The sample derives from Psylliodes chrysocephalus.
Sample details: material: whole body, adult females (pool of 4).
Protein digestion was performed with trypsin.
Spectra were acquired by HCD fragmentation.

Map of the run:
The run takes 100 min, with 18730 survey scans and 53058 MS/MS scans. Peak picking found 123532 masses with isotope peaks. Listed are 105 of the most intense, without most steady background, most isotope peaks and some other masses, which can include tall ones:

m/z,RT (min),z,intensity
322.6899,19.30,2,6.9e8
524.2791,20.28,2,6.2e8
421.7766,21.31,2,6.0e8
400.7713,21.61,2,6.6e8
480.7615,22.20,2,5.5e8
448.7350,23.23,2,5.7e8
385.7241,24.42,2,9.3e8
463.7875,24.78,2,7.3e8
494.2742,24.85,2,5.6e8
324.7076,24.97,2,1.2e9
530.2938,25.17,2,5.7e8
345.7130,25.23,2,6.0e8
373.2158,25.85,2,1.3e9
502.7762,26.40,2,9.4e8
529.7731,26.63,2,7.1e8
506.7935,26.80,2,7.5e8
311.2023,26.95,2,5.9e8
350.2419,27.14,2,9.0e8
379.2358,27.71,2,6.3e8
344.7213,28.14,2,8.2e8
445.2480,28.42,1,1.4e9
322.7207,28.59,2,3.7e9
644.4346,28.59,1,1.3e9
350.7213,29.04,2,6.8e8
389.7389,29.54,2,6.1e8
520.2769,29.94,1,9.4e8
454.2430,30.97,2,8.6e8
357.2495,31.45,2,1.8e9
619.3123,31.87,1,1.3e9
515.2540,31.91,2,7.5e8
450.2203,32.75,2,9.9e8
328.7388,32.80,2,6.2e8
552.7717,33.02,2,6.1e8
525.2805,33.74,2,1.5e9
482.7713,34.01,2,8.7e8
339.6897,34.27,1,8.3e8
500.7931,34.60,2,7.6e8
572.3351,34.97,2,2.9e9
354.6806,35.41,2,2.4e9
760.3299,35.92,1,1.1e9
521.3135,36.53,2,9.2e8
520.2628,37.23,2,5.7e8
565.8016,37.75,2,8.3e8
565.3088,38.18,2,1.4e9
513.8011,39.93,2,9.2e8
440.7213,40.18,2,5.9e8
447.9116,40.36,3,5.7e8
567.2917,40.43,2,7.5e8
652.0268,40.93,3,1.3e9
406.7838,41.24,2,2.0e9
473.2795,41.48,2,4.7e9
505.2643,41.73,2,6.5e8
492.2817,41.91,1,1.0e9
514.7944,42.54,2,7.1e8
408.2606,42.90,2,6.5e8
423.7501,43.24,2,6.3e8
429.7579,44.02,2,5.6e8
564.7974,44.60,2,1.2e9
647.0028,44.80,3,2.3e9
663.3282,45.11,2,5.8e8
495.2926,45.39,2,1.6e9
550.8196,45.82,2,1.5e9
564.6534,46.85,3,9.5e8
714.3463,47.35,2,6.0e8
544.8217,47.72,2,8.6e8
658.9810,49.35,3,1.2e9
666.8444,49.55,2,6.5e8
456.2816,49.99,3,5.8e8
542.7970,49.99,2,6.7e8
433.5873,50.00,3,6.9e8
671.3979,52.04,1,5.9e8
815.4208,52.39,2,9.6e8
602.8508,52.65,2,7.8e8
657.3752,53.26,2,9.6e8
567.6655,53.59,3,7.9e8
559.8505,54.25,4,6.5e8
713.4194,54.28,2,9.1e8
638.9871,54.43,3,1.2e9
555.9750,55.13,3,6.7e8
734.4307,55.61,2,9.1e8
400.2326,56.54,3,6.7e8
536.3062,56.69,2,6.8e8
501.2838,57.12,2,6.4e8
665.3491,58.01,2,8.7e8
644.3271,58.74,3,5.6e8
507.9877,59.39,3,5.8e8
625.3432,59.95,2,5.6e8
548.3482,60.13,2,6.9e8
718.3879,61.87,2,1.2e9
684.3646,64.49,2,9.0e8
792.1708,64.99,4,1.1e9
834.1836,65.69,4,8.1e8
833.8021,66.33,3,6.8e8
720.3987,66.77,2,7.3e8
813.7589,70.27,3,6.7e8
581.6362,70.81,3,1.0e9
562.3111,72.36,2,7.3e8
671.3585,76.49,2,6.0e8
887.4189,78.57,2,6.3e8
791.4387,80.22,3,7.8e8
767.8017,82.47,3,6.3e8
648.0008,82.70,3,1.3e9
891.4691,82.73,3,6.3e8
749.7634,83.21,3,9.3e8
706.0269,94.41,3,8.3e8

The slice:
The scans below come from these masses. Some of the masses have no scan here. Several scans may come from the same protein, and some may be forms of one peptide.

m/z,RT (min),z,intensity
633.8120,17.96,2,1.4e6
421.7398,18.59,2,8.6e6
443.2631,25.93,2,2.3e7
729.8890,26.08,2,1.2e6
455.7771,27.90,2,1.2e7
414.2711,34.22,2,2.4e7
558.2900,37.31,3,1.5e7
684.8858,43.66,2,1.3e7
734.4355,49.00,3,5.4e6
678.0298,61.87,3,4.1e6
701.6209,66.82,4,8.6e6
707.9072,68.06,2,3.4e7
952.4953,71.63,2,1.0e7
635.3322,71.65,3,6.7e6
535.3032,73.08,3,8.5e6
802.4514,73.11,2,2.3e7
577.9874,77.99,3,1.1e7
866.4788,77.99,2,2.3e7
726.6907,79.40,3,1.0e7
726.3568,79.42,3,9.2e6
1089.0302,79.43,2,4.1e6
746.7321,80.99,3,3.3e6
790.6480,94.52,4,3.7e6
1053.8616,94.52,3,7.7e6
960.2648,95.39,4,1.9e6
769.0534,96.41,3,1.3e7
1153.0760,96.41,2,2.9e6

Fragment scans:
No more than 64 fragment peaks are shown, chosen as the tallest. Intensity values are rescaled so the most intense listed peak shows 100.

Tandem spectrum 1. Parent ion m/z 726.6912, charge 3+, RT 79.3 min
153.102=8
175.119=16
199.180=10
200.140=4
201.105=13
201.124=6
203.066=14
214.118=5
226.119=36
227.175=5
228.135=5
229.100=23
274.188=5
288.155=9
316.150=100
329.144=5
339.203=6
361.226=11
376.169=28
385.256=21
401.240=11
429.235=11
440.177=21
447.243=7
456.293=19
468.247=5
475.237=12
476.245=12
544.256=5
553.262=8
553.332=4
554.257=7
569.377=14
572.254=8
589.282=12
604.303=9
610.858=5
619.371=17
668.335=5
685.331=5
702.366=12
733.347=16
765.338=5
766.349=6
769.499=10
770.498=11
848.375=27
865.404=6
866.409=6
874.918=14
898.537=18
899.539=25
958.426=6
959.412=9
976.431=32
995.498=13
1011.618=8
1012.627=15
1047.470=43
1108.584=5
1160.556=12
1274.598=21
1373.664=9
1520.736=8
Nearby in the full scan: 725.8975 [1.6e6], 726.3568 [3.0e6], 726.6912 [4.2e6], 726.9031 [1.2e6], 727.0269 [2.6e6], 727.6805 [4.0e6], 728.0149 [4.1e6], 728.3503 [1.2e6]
First choice: SDLIPMFVNLAQDEQDSVR at M+1
Chance of being right: 99%
Annotation:
y1	175.119
y2	274.188
y4	476.245
y5	604.303
y6	733.347
y7	848.375
y8	976.431
y9	1047.470
y10	1160.556
y11	1274.598
y12	1373.664
y13	1520.736
y15²⁺	874.918
b2	203.066
b3	316.150
b4	429.235
y8-H2O	958.426
y8-NH3	959.412
y15-NH3²⁺	866.409
a3	288.155
a4	401.240
internal-LI-CO	199.180
internal-NL-CO	200.140
internal-PM-CO	201.105
internal-VN	214.118
internal-LI	227.175
internal-NL	228.135
internal-PM	229.100
internal-PMF	376.169
internal-PMFV	475.237
internal-PMFVN	589.282
internal-PMFVNL	702.366

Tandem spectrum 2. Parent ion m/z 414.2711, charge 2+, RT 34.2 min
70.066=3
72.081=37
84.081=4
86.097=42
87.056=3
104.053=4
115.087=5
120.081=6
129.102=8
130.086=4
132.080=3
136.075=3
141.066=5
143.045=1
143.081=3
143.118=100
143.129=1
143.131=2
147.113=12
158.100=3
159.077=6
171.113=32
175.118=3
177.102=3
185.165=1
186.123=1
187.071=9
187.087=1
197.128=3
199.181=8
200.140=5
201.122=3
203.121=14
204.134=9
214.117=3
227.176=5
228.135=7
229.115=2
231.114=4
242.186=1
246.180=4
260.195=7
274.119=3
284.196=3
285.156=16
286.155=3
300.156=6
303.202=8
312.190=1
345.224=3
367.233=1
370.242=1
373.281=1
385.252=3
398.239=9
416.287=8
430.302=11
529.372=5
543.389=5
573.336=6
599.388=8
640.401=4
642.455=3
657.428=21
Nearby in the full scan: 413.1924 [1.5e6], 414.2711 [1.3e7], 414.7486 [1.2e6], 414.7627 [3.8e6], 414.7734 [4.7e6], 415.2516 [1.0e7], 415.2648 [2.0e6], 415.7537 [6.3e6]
First choice: AVNLGLIK
Chance of being right: 99%
Annotation:
y1	147.113
y2	260.195
y3	373.281
y4	430.302
y5	543.389
y6	657.428
b2	171.113
b3	285.156
b4	398.239
y1-H2O	129.102
y1-NH3	130.086
y2-H2O	242.186
y6-NH3	640.401
y7-NH3²⁺	370.242
a2	143.118
internal-VN-CO	186.123
internal-LI-CO	199.181
internal-NL-CO	200.140
internal-VN	214.117
internal-LI	227.176
internal-NL	228.135
internal-LGL	284.196
immonium V	72.081
immonium K-NH3	84.081
immonium L/I	86.097
immonium N	87.056

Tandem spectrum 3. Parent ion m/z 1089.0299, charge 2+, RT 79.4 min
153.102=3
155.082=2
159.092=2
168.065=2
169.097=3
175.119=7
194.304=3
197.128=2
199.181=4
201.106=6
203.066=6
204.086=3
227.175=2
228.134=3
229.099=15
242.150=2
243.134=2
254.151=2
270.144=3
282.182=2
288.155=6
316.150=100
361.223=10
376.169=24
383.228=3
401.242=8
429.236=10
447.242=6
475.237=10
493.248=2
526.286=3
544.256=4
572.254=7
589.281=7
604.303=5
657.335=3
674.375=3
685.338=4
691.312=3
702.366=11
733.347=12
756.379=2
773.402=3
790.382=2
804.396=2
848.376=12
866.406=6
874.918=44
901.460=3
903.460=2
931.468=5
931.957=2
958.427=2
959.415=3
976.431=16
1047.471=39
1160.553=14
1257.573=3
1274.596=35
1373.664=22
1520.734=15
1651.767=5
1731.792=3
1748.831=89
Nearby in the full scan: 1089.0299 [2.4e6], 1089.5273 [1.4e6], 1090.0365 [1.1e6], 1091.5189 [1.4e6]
First choice: SDLIPMFVNLAQDEQDSVR
Chance of being right: 99%
Annotation:
y1	175.119
y3	361.223
y5	604.303
y6	733.347
y7	848.376
y8	976.431
y9	1047.471
y10	1160.553
y11	1274.596
y12	1373.664
y13	1520.734
y14	1651.767
y15	1748.831
y15²⁺	874.918
y16²⁺	931.468
b2	203.066
b3	316.150
b4	429.236
b5	526.286
b7	804.396
b8	903.460
y8-H2O	958.427
y8-NH3	959.415
y11-NH3	1257.573
y15-NH3	1731.792
y15-NH3²⁺	866.406
a3	288.155
a4	401.242
internal-LI-CO	199.181
internal-PM-CO	201.106
internal-LI	227.175
internal-NL	228.134
internal-PM	229.099
internal-PMF	376.169
internal-PMFV	475.237
internal-PMFVN	589.281
internal-PMFVNL	702.366

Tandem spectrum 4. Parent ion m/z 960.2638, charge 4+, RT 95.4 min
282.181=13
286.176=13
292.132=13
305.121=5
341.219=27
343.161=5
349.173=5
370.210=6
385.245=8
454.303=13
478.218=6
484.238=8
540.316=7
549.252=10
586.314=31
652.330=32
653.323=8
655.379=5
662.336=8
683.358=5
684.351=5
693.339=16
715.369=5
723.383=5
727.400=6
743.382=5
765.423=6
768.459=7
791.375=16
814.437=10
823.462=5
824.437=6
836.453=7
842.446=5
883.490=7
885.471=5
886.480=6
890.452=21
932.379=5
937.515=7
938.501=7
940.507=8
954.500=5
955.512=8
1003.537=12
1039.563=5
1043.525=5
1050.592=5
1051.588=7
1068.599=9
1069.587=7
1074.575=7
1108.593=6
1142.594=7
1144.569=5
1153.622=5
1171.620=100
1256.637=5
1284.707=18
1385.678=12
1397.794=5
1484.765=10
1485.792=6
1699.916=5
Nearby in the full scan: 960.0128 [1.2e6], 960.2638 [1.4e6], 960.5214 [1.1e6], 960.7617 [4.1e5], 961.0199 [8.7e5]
First choice: LNIISNLDC[Carbamidomethyl]VNEVIGIQQLSQSLLPAIVELAEDSK at M+2
Chance of being right: 80%
Competing matches: LNIISNLDC[Carbamidomethyl]VNEVIGIQ[Deamidated]QLSQSLLPAIVELAEDSK at M+1, probability 5%; LNIISNLDC[Carbamidomethyl]VNEVIGIQQ[Deamidated]LSQSLLPAIVELAEDSK at M+1, probability 5%
Annotation under the best match:
y3	349.173
y4	478.218
y5	549.252
y6	662.336
y7	791.375
y8	890.452
y9	1003.537
y10	1074.575
y11	1171.620
y11²⁺	586.314
y12	1284.707
y13	1397.794
y16	1699.916
b3	341.219
b4	454.303
b6	655.379
b7	768.459
b8	883.490
b9	1043.525
b10	1142.594
b11	1256.637
b12	1385.678
b13	1484.765
y11-H2O	1153.622
precursor-NH3⁴⁺	955.512
internal-LPA	282.181
internal-NLD	343.161
internal-IQQ	370.210

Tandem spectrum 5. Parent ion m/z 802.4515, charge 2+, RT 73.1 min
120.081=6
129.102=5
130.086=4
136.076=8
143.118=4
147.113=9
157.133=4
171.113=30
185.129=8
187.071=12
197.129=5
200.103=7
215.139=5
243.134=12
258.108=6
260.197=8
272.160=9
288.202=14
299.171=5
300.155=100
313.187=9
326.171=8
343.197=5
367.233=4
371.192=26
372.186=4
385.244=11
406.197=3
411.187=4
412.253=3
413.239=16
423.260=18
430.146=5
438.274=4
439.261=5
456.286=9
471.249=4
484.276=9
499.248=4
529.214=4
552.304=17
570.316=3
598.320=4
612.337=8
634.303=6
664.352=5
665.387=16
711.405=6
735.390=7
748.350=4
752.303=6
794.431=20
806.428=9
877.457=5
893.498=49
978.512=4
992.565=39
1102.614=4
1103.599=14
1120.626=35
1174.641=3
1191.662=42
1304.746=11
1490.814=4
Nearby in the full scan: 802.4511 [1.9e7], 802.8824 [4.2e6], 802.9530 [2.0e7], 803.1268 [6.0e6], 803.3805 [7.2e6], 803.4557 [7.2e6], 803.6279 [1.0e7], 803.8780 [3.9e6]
First choice: LGELAQVVELEYLK
Chance of being right: 99%
Annotation:
y1	147.113
y2	260.197
y3	423.260
y4	552.304
y5	665.387
y6	794.431
y7	893.498
y8	992.565
y9	1120.626
y10	1191.662
y11	1304.746
y13	1490.814
b2	171.113
b3	300.155
b4	413.239
b5	484.276
b6	612.337
b7	711.405
y1-H2O	129.102
y1-NH3	130.086
y9-H2O	1102.614
y9-NH3	1103.599
y10-NH3	1174.641
a2	143.118
a3	272.160
a4	385.244
internal-LA-CO	157.133
internal-LA	185.129
internal-GE	187.071
internal-AQ	200.103
internal-EL-CO	215.139
internal-EL	243.134
internal-AQV	299.171
internal-LAQ	313.187
internal-GELA	371.192
internal-LEY	406.197
internal-LAQV	412.253
immonium Y	136.076

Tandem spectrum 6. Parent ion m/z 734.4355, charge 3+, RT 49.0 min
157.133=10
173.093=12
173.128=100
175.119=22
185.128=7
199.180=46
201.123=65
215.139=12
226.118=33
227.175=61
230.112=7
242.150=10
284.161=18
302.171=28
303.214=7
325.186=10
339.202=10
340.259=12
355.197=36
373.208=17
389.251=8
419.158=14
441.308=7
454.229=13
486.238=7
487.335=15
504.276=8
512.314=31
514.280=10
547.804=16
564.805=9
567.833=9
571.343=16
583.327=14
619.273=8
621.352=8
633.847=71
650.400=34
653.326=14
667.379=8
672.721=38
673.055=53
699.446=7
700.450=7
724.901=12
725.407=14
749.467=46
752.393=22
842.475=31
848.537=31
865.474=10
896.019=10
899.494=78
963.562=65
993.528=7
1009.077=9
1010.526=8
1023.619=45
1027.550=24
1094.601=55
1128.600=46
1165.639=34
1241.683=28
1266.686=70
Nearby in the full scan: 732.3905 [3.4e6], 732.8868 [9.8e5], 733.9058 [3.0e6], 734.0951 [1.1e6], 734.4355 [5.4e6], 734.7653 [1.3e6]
First choice: IAPQLDQAVIQPQVKPVLDK at M+1
Chance of being right: 60%
Annotation:
y5	571.343
y6	699.446
y9	1023.619
y9²⁺	512.314
y16²⁺	896.019
y18³⁺	672.721
b2	185.128
y10-NH3²⁺	567.833
a2	157.133
y18³⁺ isotope	673.055
y6 isotope	700.450

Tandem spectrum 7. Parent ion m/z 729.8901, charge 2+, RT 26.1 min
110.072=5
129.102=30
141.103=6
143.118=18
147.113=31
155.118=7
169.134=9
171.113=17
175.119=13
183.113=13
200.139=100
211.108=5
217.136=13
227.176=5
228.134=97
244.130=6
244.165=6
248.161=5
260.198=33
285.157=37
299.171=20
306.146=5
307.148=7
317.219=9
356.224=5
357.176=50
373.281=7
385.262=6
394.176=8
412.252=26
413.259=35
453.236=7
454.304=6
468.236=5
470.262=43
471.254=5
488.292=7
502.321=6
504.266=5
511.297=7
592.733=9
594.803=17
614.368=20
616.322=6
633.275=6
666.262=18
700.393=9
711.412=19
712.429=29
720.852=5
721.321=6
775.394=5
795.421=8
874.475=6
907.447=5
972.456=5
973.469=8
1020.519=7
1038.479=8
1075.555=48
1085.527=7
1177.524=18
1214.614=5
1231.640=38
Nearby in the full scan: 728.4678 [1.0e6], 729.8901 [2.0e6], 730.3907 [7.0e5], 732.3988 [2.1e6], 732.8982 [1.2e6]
First choice: NIGVSNYTVNHLK
Chance of being right: 99%
Annotation:
y1	147.113
y2	260.198
y4	511.297
y6	711.412
y7	874.475
y9	1075.555
y11	1231.640
y11²⁺	616.322
b2	228.134
b3	285.157
b5	471.254
y1-H2O	129.102
y11-NH3	1214.614
b2-NH3	211.108
a2	200.139
internal-IG-CO	143.118
internal-IG	171.113
internal-GVS	244.130
immonium H	110.072

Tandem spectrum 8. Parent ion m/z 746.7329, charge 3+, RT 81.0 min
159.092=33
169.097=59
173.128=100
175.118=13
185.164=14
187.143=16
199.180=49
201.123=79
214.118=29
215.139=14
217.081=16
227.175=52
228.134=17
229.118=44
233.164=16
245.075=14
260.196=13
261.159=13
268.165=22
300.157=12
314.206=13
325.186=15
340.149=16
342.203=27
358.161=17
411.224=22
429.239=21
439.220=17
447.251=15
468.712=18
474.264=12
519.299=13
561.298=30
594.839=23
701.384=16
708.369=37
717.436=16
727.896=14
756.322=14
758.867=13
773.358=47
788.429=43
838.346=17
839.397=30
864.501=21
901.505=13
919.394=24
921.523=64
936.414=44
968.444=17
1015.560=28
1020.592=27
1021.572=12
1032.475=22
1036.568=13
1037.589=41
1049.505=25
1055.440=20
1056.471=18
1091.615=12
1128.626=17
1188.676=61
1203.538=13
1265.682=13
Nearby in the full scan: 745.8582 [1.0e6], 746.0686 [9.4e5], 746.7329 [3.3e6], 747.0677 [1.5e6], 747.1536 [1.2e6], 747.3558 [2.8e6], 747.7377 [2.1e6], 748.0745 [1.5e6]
First choice: YPLNNGNYLPAVGFGTWLIK at M+1
Chance of being right: 99%
Annotation:
y2	260.196
y3²⁺	187.143
y6	717.436
y7	864.501
y8	921.523
y9	1020.592
y10	1091.615
y11	1188.676
y11²⁺	594.839
b7	773.358
b8	936.414
b9	1049.505
b7-NH3	756.322
b8-NH3	919.394
b9-NH3	1032.475
internal-AVG	228.134
internal-PAV	268.165
internal-PLN	325.186
immonium W	159.092

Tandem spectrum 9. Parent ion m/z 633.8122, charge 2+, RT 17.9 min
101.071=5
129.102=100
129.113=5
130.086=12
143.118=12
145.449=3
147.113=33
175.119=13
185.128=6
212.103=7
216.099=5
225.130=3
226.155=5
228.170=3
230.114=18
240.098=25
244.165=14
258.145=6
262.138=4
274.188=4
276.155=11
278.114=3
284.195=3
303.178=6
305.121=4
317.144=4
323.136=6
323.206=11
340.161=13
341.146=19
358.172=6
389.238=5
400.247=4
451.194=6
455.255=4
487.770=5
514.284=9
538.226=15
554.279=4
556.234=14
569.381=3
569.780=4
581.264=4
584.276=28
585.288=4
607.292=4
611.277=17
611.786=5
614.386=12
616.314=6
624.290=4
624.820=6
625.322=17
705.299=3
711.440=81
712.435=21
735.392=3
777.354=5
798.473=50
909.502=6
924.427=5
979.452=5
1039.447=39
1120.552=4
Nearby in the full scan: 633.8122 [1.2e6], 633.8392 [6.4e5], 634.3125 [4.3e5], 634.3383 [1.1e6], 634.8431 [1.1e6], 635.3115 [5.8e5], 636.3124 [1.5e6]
First choice: VKDFC[Carbamidomethyl]QNLDK
Chance of being right: 90%
Annotation:
y1	147.113
y2	262.138
y6	777.354
y7	924.427
y8	1039.447
y9²⁺	584.276
b2	228.170
y1-H2O	129.102
y1-NH3	130.086
immonium Q	101.071

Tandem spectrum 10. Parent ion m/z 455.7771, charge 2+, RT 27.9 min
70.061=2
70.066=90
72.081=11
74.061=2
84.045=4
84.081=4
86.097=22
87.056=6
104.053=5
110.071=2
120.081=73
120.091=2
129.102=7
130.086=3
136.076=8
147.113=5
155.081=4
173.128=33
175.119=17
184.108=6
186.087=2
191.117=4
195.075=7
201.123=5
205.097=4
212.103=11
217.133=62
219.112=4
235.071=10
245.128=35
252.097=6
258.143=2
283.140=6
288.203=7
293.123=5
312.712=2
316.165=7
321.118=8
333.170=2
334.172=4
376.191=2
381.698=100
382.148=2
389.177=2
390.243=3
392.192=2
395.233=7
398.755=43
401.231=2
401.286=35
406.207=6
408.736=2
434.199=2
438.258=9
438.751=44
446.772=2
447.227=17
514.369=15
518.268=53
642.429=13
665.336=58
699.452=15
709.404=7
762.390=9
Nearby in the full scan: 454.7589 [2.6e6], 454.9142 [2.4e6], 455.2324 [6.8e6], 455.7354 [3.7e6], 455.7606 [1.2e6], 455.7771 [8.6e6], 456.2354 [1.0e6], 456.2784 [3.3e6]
First choice: NPGQILLR
Chance of being right: 99%
Annotation:
y1	175.119
y2	288.203
y3	401.286
y4	514.369
y5	642.429
y6	699.452
y7²⁺	398.755
b2	212.103
y7-NH3²⁺	390.243
b2-NH3	195.075
b3-NH3	252.097
a1	87.056
a2	184.108
precursor-H2O²⁺	446.772
internal-PGQ	283.140
immonium P	70.066
immonium Q-NH3	84.045
immonium L/I	86.097
Probably co-isolated: FPFAANSR (2+, m/z 455.23): b2 245.128, y3 376.191, y5 518.268, y6 665.336, y7 762.390

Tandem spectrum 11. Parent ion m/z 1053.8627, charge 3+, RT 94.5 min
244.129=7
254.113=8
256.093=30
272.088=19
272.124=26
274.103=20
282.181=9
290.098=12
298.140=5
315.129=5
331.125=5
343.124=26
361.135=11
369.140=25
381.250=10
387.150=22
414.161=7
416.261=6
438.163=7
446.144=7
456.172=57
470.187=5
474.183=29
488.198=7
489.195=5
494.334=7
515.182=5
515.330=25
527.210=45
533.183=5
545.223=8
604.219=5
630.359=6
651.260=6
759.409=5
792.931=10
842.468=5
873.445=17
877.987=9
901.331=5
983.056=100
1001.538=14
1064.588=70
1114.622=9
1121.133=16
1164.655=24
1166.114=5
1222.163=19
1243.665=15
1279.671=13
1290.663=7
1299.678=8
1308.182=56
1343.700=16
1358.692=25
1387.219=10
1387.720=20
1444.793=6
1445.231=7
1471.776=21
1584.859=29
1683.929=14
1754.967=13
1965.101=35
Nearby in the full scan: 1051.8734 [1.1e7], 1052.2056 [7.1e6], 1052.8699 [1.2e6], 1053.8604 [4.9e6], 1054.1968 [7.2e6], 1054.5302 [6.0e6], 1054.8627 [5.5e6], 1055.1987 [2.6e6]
First choice: [Acetyl]-AASDSAGDDSLYPIAVLIDELKNEDVQLR
Chance of being right: 99%
Annotation:
y3	416.261
y4	515.330
y5	630.359
y7	873.445
y8	1001.538
y9	1114.622
y10	1243.665
y11	1358.692
y12	1471.776
y13	1584.859
y13²⁺	792.931
y14	1683.929
y14²⁺	842.468
y15	1754.967
y15²⁺	877.987
y17	1965.101
y17²⁺	983.056
y18²⁺	1064.588
y19²⁺	1121.133
y20²⁺	1164.655
y21²⁺	1222.163
y22²⁺	1279.671
y23²⁺	1308.182
y24²⁺	1343.700
y25²⁺	1387.219
b3	272.124
b4	387.150
b5	474.183
b6	545.223
y23-NH3²⁺	1299.678
b3-H2O	254.113
b4-H2O	369.140
b5-H2O	456.172
b6-H2O	527.210
a3	244.129
internal-ASD-H2O	256.093
internal-SDS-H2O	272.088
internal-ASD	274.103
internal-PIA	282.181
internal-SDS	290.098
internal-DSAG	331.125
internal-ASDS	361.135
internal-PIAV	381.250
internal-PIAVL	494.334
y25²⁺ isotope	1387.720

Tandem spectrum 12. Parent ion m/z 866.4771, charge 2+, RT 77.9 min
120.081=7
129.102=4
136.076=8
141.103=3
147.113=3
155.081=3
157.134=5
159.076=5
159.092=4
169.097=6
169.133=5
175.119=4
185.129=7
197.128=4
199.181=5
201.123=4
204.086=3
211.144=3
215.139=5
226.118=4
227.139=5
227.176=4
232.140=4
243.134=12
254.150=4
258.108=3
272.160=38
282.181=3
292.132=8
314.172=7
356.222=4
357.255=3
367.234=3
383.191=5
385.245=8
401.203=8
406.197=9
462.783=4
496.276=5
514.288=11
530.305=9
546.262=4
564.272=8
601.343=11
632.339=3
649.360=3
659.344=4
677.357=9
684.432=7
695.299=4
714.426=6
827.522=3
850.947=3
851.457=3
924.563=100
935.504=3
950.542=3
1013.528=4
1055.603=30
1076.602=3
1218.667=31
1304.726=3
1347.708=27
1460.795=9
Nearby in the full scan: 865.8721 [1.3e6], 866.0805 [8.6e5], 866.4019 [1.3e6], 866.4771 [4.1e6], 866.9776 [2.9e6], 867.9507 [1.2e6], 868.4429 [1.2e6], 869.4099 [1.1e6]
First choice: SAIIEYMPLLAGQLGR
Chance of being right: 99%
Annotation:
y1	175.119
y2	232.140
y5	530.305
y6	601.343
y7	714.426
y9	924.563
y9²⁺	462.783
y10	1055.603
y11	1218.667
y12	1347.708
y13	1460.795
b2	159.076
b3	272.160
b4	385.245
b5	514.288
b6	677.357
b3-H2O	254.150
b4-H2O	367.234
b5-H2O	496.276
b6-H2O	659.344
a6	649.360
internal-AI-CO	157.134
internal-AI	185.129
internal-II-CO	199.181
internal-PL	211.144
internal-IE-CO	215.139
internal-II	227.176
internal-IE	243.134
internal-IEY	406.197
immonium Y	136.076

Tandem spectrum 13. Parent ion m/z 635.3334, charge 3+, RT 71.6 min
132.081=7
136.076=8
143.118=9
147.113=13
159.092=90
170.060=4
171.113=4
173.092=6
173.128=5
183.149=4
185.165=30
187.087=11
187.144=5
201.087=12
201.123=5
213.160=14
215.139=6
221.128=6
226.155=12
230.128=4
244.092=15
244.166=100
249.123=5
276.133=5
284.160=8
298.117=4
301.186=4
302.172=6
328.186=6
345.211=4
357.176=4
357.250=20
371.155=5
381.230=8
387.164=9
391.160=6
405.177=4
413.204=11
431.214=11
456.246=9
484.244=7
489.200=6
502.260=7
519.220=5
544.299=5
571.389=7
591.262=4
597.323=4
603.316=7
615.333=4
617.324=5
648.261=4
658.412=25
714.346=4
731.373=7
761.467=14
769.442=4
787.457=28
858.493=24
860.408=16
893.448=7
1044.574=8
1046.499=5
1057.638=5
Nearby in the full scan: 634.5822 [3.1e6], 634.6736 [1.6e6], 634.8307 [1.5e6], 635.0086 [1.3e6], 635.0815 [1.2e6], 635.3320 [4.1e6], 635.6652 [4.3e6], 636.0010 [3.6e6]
First choice: LVDQFGAEWAESTIIPK
Chance of being right: 99%
Annotation:
y1	147.113
y2	244.166
y3	357.250
y6	658.412
y7	787.457
y8	858.493
y9	1044.574
b2	213.160
b3	328.186
b4	456.246
b5	603.316
b7	731.373
b8	860.408
b9	1046.499
y2-H2O	226.155
y7-H2O	769.442
b7-NH3	714.346
a2	185.165
internal-AE-CO	173.092
internal-TI-CO	187.144
internal-AE	201.087
internal-TI	215.139
internal-DQ	244.092
internal-QF	276.133
internal-STI-H2O	284.160
internal-STI	302.172
internal-AEW	387.164
internal-DQF	391.160
internal-FGAE	405.177
internal-ESTI	431.214
immonium W	159.092

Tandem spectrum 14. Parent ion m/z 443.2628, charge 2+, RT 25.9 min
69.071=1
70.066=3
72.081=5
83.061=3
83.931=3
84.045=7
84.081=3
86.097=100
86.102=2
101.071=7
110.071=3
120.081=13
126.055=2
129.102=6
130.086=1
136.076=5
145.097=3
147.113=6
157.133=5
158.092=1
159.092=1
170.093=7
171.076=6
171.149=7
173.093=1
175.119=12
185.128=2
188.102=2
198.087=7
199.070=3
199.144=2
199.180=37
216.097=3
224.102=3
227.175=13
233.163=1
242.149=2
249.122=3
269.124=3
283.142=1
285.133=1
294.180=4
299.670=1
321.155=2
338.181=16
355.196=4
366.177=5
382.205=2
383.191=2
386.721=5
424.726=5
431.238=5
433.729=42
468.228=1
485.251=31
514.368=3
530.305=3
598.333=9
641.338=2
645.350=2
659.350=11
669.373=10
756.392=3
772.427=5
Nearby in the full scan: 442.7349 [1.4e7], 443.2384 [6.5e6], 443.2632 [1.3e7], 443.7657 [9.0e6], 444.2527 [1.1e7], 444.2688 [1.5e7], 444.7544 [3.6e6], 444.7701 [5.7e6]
First choice: LLEVAQGR
Chance of being right: 60%
Competing matches: LLIEQNR, probability 5%
Annotation under the best match:
y1	175.119
y4	431.238
y5	530.305
y6	659.350
y7	772.427
y7²⁺	386.721
b2	227.175
y1-NH3	158.092
y6-H2O	641.338
a2	199.180
immonium V	72.081
immonium E-H2O	84.045
immonium L/I	86.097
immonium Q	101.071

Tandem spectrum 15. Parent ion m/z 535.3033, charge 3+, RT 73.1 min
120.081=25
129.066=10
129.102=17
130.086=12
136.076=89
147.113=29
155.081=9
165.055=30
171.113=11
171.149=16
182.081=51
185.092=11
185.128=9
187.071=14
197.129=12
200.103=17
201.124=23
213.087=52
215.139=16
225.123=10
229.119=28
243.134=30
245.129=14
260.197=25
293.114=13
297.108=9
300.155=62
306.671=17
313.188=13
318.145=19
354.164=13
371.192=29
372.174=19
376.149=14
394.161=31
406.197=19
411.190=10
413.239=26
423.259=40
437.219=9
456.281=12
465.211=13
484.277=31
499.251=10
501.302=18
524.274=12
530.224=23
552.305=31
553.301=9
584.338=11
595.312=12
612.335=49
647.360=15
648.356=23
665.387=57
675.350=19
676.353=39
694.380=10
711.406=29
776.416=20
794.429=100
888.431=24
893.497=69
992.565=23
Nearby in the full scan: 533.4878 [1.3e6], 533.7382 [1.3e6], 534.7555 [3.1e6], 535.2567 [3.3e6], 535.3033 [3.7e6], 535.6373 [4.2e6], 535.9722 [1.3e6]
Same neutral mass as scan 5, at another charge and at about the same time. Shared peaks include scan 5's y1, y2, y3, y4, y5, y6, y7 and y8.
First choice: LGELAQVVELEYLK
Chance of being right: 99%
Annotation:
y1	147.113
y2	260.197
y3	423.259
y4	552.305
y5	665.387
y6	794.429
y7	893.497
y8	992.565
b2	171.113
b3	300.155
b4	413.239
b5	484.277
b6	612.335
b7	711.406
y1-H2O	129.102
y1-NH3	130.086
y5-NH3	648.356
y6-H2O	776.416
b6-NH3	595.312
b7-NH3	694.380
a5	456.281
a6	584.338
internal-LA	185.128
internal-GE	187.071
internal-AQ	200.103
internal-VE-CO	201.124
internal-EL-CO	215.139
internal-EL-H2O	225.123
internal-VE	229.119
internal-EL	243.134
internal-EY	293.114
internal-LAQ	313.188
internal-ELE-H2O	354.164
internal-GELA	371.192
internal-ELE	372.174
internal-LEY	406.197
immonium Y	136.076

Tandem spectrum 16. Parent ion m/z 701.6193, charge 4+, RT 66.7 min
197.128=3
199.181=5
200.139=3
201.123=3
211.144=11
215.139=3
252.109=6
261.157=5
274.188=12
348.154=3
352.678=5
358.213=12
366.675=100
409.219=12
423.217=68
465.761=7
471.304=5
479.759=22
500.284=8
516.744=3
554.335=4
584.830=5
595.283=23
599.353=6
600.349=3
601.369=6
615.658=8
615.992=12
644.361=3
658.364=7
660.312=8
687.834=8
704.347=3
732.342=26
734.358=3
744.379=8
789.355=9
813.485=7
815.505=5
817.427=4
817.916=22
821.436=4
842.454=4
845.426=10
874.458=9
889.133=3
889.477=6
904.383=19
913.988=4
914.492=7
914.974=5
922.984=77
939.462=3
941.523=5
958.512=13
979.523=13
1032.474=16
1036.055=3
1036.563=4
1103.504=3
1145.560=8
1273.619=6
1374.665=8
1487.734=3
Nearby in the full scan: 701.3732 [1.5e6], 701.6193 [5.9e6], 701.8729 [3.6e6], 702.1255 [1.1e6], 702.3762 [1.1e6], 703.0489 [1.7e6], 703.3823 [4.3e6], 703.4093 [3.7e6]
First choice: HNTIEHLLPLFLTQLKDEC[Carbamidomethyl]PEVR at M+1
Chance of being right: 99%
Annotation:
y2	274.188
y4	500.284
y5	660.312
y6	789.355
y7	904.383
y8	1032.474
y8²⁺	516.744
y9	1145.560
y10	1273.619
y11	1374.665
y11²⁺	687.834
y12	1487.734
y12²⁺	744.379
y13²⁺	817.916
y14²⁺	874.458
y15²⁺	922.984
y15³⁺	615.658
y16²⁺	979.523
y17²⁺	1036.055
y22³⁺	889.133
b2	252.109
b5	595.283
b6	732.342
b6²⁺	366.675
b7	845.426
b7²⁺	423.217
b8	958.512
b8²⁺	479.759
b10²⁺	584.830
b11²⁺	658.364
y15-H2O²⁺	913.988
b16-NH3²⁺	941.523
a6	704.347
a7	817.427
internal-TI-H2O	197.128
internal-LP	211.144
internal-TI	215.139
internal-LF	261.157
internal-PLF	358.213
y15³⁺ isotope	615.992
y15-H2O²⁺ isotope	914.492
y17²⁺ isotope	1036.563

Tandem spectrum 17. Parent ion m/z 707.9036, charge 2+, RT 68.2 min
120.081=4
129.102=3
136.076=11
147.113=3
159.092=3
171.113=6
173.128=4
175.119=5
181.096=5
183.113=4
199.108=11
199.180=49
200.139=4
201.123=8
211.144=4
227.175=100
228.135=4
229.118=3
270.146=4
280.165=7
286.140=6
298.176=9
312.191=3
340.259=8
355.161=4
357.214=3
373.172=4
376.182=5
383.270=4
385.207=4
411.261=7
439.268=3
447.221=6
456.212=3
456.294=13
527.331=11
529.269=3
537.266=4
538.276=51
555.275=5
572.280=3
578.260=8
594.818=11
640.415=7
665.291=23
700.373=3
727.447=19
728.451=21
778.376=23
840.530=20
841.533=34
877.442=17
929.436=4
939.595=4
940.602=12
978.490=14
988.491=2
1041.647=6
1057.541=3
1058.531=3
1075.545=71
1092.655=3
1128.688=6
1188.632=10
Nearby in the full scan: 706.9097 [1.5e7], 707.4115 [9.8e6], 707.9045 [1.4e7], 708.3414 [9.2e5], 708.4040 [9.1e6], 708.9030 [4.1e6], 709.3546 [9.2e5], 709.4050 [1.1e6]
First choice: LLLPTVLSMANDK
Chance of being right: 99%
Annotation:
y1	147.113
y3	376.182
y4	447.221
y5	578.260
y6	665.291
y7	778.376
y8	877.442
y9	978.490
y10	1075.545
y10²⁺	538.276
y11	1188.632
y11²⁺	594.818
b2	227.175
b3	340.259
y1-H2O	129.102
y10-H2O	1057.541
y10-H2O²⁺	529.269
a2	199.180
internal-PT-CO	171.113
internal-TV-CO	173.128
internal-PT-H2O	181.096
internal-TV-H2O	183.113
internal-PT	199.108
internal-TV	201.123
internal-LP	211.144
internal-PTV-H2O	280.165
internal-PTV	298.176
internal-LPT	312.191
internal-LPTV	411.261

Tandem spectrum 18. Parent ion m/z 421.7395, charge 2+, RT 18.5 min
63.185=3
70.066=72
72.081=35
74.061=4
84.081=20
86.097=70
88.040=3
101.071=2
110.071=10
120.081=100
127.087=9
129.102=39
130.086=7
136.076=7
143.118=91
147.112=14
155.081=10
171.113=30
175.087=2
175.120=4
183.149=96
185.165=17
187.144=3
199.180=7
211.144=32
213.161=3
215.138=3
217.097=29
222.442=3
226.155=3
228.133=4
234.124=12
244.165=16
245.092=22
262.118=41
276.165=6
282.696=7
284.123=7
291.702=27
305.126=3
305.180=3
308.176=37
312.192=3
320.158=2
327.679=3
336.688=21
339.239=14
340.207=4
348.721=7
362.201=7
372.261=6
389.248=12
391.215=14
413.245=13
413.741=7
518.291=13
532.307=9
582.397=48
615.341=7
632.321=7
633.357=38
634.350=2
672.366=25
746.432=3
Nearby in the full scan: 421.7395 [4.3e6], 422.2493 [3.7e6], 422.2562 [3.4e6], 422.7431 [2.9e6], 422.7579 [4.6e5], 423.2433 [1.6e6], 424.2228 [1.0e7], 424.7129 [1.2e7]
First choice: AVGPEITR
Chance of being right: 99%
Annotation:
y1	175.120
y2	276.165
y3	389.248
y4	518.291
y5	615.341
y5²⁺	308.176
y6	672.366
y6²⁺	336.688
b2	171.113
b3	228.133
y6-H2O²⁺	327.679
a2	143.118
internal-GPE	284.123
immonium P	70.066
immonium V	72.081
immonium T	74.061
immonium L/I	86.097

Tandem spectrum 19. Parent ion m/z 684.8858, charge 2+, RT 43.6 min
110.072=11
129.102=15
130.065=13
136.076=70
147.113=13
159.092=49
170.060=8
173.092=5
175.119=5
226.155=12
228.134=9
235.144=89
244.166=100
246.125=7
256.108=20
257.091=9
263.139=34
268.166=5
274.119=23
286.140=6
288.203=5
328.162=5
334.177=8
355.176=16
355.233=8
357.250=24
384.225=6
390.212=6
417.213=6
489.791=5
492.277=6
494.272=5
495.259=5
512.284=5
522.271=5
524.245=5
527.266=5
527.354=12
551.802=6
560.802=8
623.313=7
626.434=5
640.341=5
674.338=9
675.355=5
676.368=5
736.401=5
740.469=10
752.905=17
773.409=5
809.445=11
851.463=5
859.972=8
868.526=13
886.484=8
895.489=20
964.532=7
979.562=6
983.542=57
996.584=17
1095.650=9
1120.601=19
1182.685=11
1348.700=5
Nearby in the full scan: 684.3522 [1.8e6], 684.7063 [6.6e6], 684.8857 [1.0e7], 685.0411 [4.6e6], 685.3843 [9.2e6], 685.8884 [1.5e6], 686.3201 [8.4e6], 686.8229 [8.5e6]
First choice: WSVQQNVAVIPK
Chance of being right: 99%
Annotation:
y1	147.113
y2	244.166
y3	357.250
y5	527.354
y7	740.469
y8	868.526
y9	996.584
y10	1095.650
y11	1182.685
b2	274.119
y1-H2O	129.102
y2-H2O	226.155
y9-NH3	979.562
b2-H2O	256.108
b3-H2O	355.176
a2	246.125
precursor-NH3²⁺	676.368
internal-NVAV	384.225
immonium W	159.092

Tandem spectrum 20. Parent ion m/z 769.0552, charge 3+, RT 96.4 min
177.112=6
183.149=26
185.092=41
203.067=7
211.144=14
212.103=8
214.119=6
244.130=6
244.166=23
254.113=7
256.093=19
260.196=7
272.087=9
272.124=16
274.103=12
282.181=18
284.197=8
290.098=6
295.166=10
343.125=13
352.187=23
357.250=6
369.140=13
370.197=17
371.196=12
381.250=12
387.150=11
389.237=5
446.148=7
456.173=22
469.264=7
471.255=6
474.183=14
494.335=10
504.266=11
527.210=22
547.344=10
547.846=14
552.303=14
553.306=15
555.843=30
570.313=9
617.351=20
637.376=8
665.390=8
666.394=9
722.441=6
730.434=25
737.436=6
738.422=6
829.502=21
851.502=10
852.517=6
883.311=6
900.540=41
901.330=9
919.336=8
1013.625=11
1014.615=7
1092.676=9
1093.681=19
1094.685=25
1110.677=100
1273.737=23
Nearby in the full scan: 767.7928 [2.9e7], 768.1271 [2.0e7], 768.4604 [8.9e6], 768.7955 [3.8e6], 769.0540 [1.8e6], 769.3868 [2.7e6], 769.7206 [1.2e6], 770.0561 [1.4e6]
Relative to scan 11, the neutral mass is about 854.42 Da lighter. The peaks in common include scan 11's b3, b4 and b5. Moved by the same mass: that scan's y9 to 260.196 (y2 here), y10 to 389.237 (y3 here), y11 to 504.266 (y4 here), y12 to 617.351 (y5 here), y13 to 730.434 (y6 here).
First choice: [Acetyl]-AASDSAGDDSLYPIAVLIDELK
Chance of being right: 99%
Annotation:
y2	260.196
y3	389.237
y4	504.266
y5	617.351
y6	730.434
y7	829.502
y8	900.540
y9	1013.625
y10	1110.677
y10²⁺	555.843
y11	1273.737
y11²⁺	637.376
y13²⁺	737.436
b2	185.092
b3	272.124
b4	387.150
b5	474.183
b10	919.336
y10-H2O	1092.676
b3-H2O	254.113
b4-H2O	369.140
b5-H2O	456.173
b6-H2O	527.210
a3	244.130
internal-PI-CO	183.149
internal-SD	203.067
internal-PI	211.144
internal-ASD-H2O	256.093
internal-SDS-H2O	272.087
internal-ASD	274.103
internal-PIA	282.181
internal-IAV	284.197
internal-SDS	290.098
internal-PIAV	381.250
internal-PIAVL	494.335

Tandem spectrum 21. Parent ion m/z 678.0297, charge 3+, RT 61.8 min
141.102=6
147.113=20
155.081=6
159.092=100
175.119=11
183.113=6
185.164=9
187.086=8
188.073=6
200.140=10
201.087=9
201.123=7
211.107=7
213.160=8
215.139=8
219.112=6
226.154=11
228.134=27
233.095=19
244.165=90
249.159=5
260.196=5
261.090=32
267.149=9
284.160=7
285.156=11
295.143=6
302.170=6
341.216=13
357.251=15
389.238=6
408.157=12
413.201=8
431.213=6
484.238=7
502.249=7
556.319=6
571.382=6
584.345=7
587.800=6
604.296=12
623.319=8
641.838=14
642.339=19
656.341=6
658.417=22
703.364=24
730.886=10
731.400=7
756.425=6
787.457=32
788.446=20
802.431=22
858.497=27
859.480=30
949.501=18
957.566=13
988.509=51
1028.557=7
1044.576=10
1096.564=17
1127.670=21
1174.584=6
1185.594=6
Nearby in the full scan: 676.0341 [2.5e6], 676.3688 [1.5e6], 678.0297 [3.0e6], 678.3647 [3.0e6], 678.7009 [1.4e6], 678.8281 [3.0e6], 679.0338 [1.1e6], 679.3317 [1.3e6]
Relative to scan 13, the neutral mass is about 128.09 Da heavier. Shared peaks include that scan's y1, y2, y3, y6, y7, y8 and y9. Moved by the same mass: scan 13's b4 to 584.345 (b5 here), b8 to 988.509 (b9 here), b9 to 1174.584 (b10 here).
First choice: KLVDQFGAEWAESTIIPK
Chance of being right: 99%
Annotation:
y1	147.113
y2	244.165
y3	357.251
y5	571.382
y6	658.417
y7	787.457
y8	858.497
y9	1044.576
b5	584.345
b9	988.509
b10	1174.584
b10²⁺	587.800
b11²⁺	623.319
y2-H2O	226.154
y12-H2O²⁺	642.339
b5-NH3²⁺	284.160
internal-LV-CO	185.164
internal-AE	201.087
internal-LV	213.160
internal-TI	215.139
internal-STI	302.170
internal-ESTI	431.213
immonium W	159.092

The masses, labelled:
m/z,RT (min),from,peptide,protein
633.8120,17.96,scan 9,VKDFC[Carbamidomethyl]QNLDK,Protein phosphatase PP2A regulatory subunit A (A0A9P0D5U4)
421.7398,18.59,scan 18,AVGPEITR,Protein phosphatase PP2A regulatory subunit A (A0A9P0D5U4)
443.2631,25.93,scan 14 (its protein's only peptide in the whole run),LLEVAQGR (uncertain),"Uncharacterized protein (A0A9P0CNE9), if the peptide is right (rests on one peptide)"
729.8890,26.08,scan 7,NIGVSNYTVNHLK,NADP-dependent oxidoreductase domain-containing protein (A0A9P0GAC3)
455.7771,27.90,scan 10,NPGQILLR,NADP-dependent oxidoreductase domain-containing protein (A0A9P0GAC3)
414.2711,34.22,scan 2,AVNLGLIK,NADP-dependent oxidoreductase domain-containing protein (A0A9P0GAC3)
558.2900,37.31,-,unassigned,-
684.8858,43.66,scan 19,WSVQQNVAVIPK,NADP-dependent oxidoreductase domain-containing protein (A0A9P0GAC3)
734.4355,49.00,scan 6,IAPQLDQAVIQPQVKPVLDK at M+1 (uncertain),"Protein phosphatase PP2A regulatory subunit A (A0A9P0D5U4), if the peptide is right"
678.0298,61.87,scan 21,KLVDQFGAEWAESTIIPK,Protein phosphatase PP2A regulatory subunit A (A0A9P0D5U4)
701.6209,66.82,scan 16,HNTIEHLLPLFLTQLKDEC[Carbamidomethyl]PEVR at M+1,Protein phosphatase PP2A regulatory subunit A (A0A9P0D5U4)
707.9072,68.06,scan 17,LLLPTVLSMANDK,Protein phosphatase PP2A regulatory subunit A (A0A9P0D5U4)
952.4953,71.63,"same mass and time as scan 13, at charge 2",LVDQFGAEWAESTIIPK,Protein phosphatase PP2A regulatory subunit A (A0A9P0D5U4)
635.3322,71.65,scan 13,LVDQFGAEWAESTIIPK,Protein phosphatase PP2A regulatory subunit A (A0A9P0D5U4)
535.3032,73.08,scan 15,LGELAQVVELEYLK,Protein phosphatase PP2A regulatory subunit A (A0A9P0D5U4)
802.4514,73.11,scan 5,LGELAQVVELEYLK,Protein phosphatase PP2A regulatory subunit A (A0A9P0D5U4)
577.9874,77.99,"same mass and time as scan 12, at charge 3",SAIIEYMPLLAGQLGR,Protein phosphatase PP2A regulatory subunit A (A0A9P0D5U4)
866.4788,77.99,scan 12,SAIIEYMPLLAGQLGR,Protein phosphatase PP2A regulatory subunit A (A0A9P0D5U4)
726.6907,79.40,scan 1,SDLIPMFVNLAQDEQDSVR at M+1,Protein phosphatase PP2A regulatory subunit A (A0A9P0D5U4)
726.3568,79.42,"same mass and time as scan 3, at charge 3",SDLIPMFVNLAQDEQDSVR,Protein phosphatase PP2A regulatory subunit A (A0A9P0D5U4)
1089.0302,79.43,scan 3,SDLIPMFVNLAQDEQDSVR,Protein phosphatase PP2A regulatory subunit A (A0A9P0D5U4)
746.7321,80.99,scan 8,YPLNNGNYLPAVGFGTWLIK at M+1,NADP-dependent oxidoreductase domain-containing protein (A0A9P0GAC3)
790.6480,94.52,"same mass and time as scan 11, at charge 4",[Acetyl]-AASDSAGDDSLYPIAVLIDELKNEDVQLR,Protein phosphatase PP2A regulatory subunit A (A0A9P0D5U4)
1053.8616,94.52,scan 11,[Acetyl]-AASDSAGDDSLYPIAVLIDELKNEDVQLR,Protein phosphatase PP2A regulatory subunit A (A0A9P0D5U4)
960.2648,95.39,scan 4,LNIISNLDC[Carbamidomethyl]VNEVIGIQQLSQSLLPAIVELAEDSK at M+2 (uncertain),Protein phosphatase PP2A regulatory subunit A (A0A9P0D5U4)
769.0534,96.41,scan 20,[Acetyl]-AASDSAGDDSLYPIAVLIDELK,Protein phosphatase PP2A regulatory subunit A (A0A9P0D5U4)
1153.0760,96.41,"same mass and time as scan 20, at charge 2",[Acetyl]-AASDSAGDDSLYPIAVLIDELK,Protein phosphatase PP2A regulatory subunit A (A0A9P0D5U4)

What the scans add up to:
- Scans 1, 3, 4, 5, 9, 11, 12, 13, 15, 16, 17, 18, 20 and 21: 12 peptides of Protein phosphatase PP2A regulatory subunit A (PSYICH_LOCUS15437, A0A9P0D5U4). These scans cover residues 2-30, 191-223, 275-282, 308-317, 361-418, 423-438, 470-487 and 522-534 of its 599 residues. Scan 6 may belong here too.
- Scans 2, 7, 8, 10 and 19: 5 peptides of NADP-dependent oxidoreductase domain-containing protein (PSYICH_LOCUS8963, A0A9P0GAC3). These scans cover residues 8-27, 142-162 and 230-249 of its 290 residues.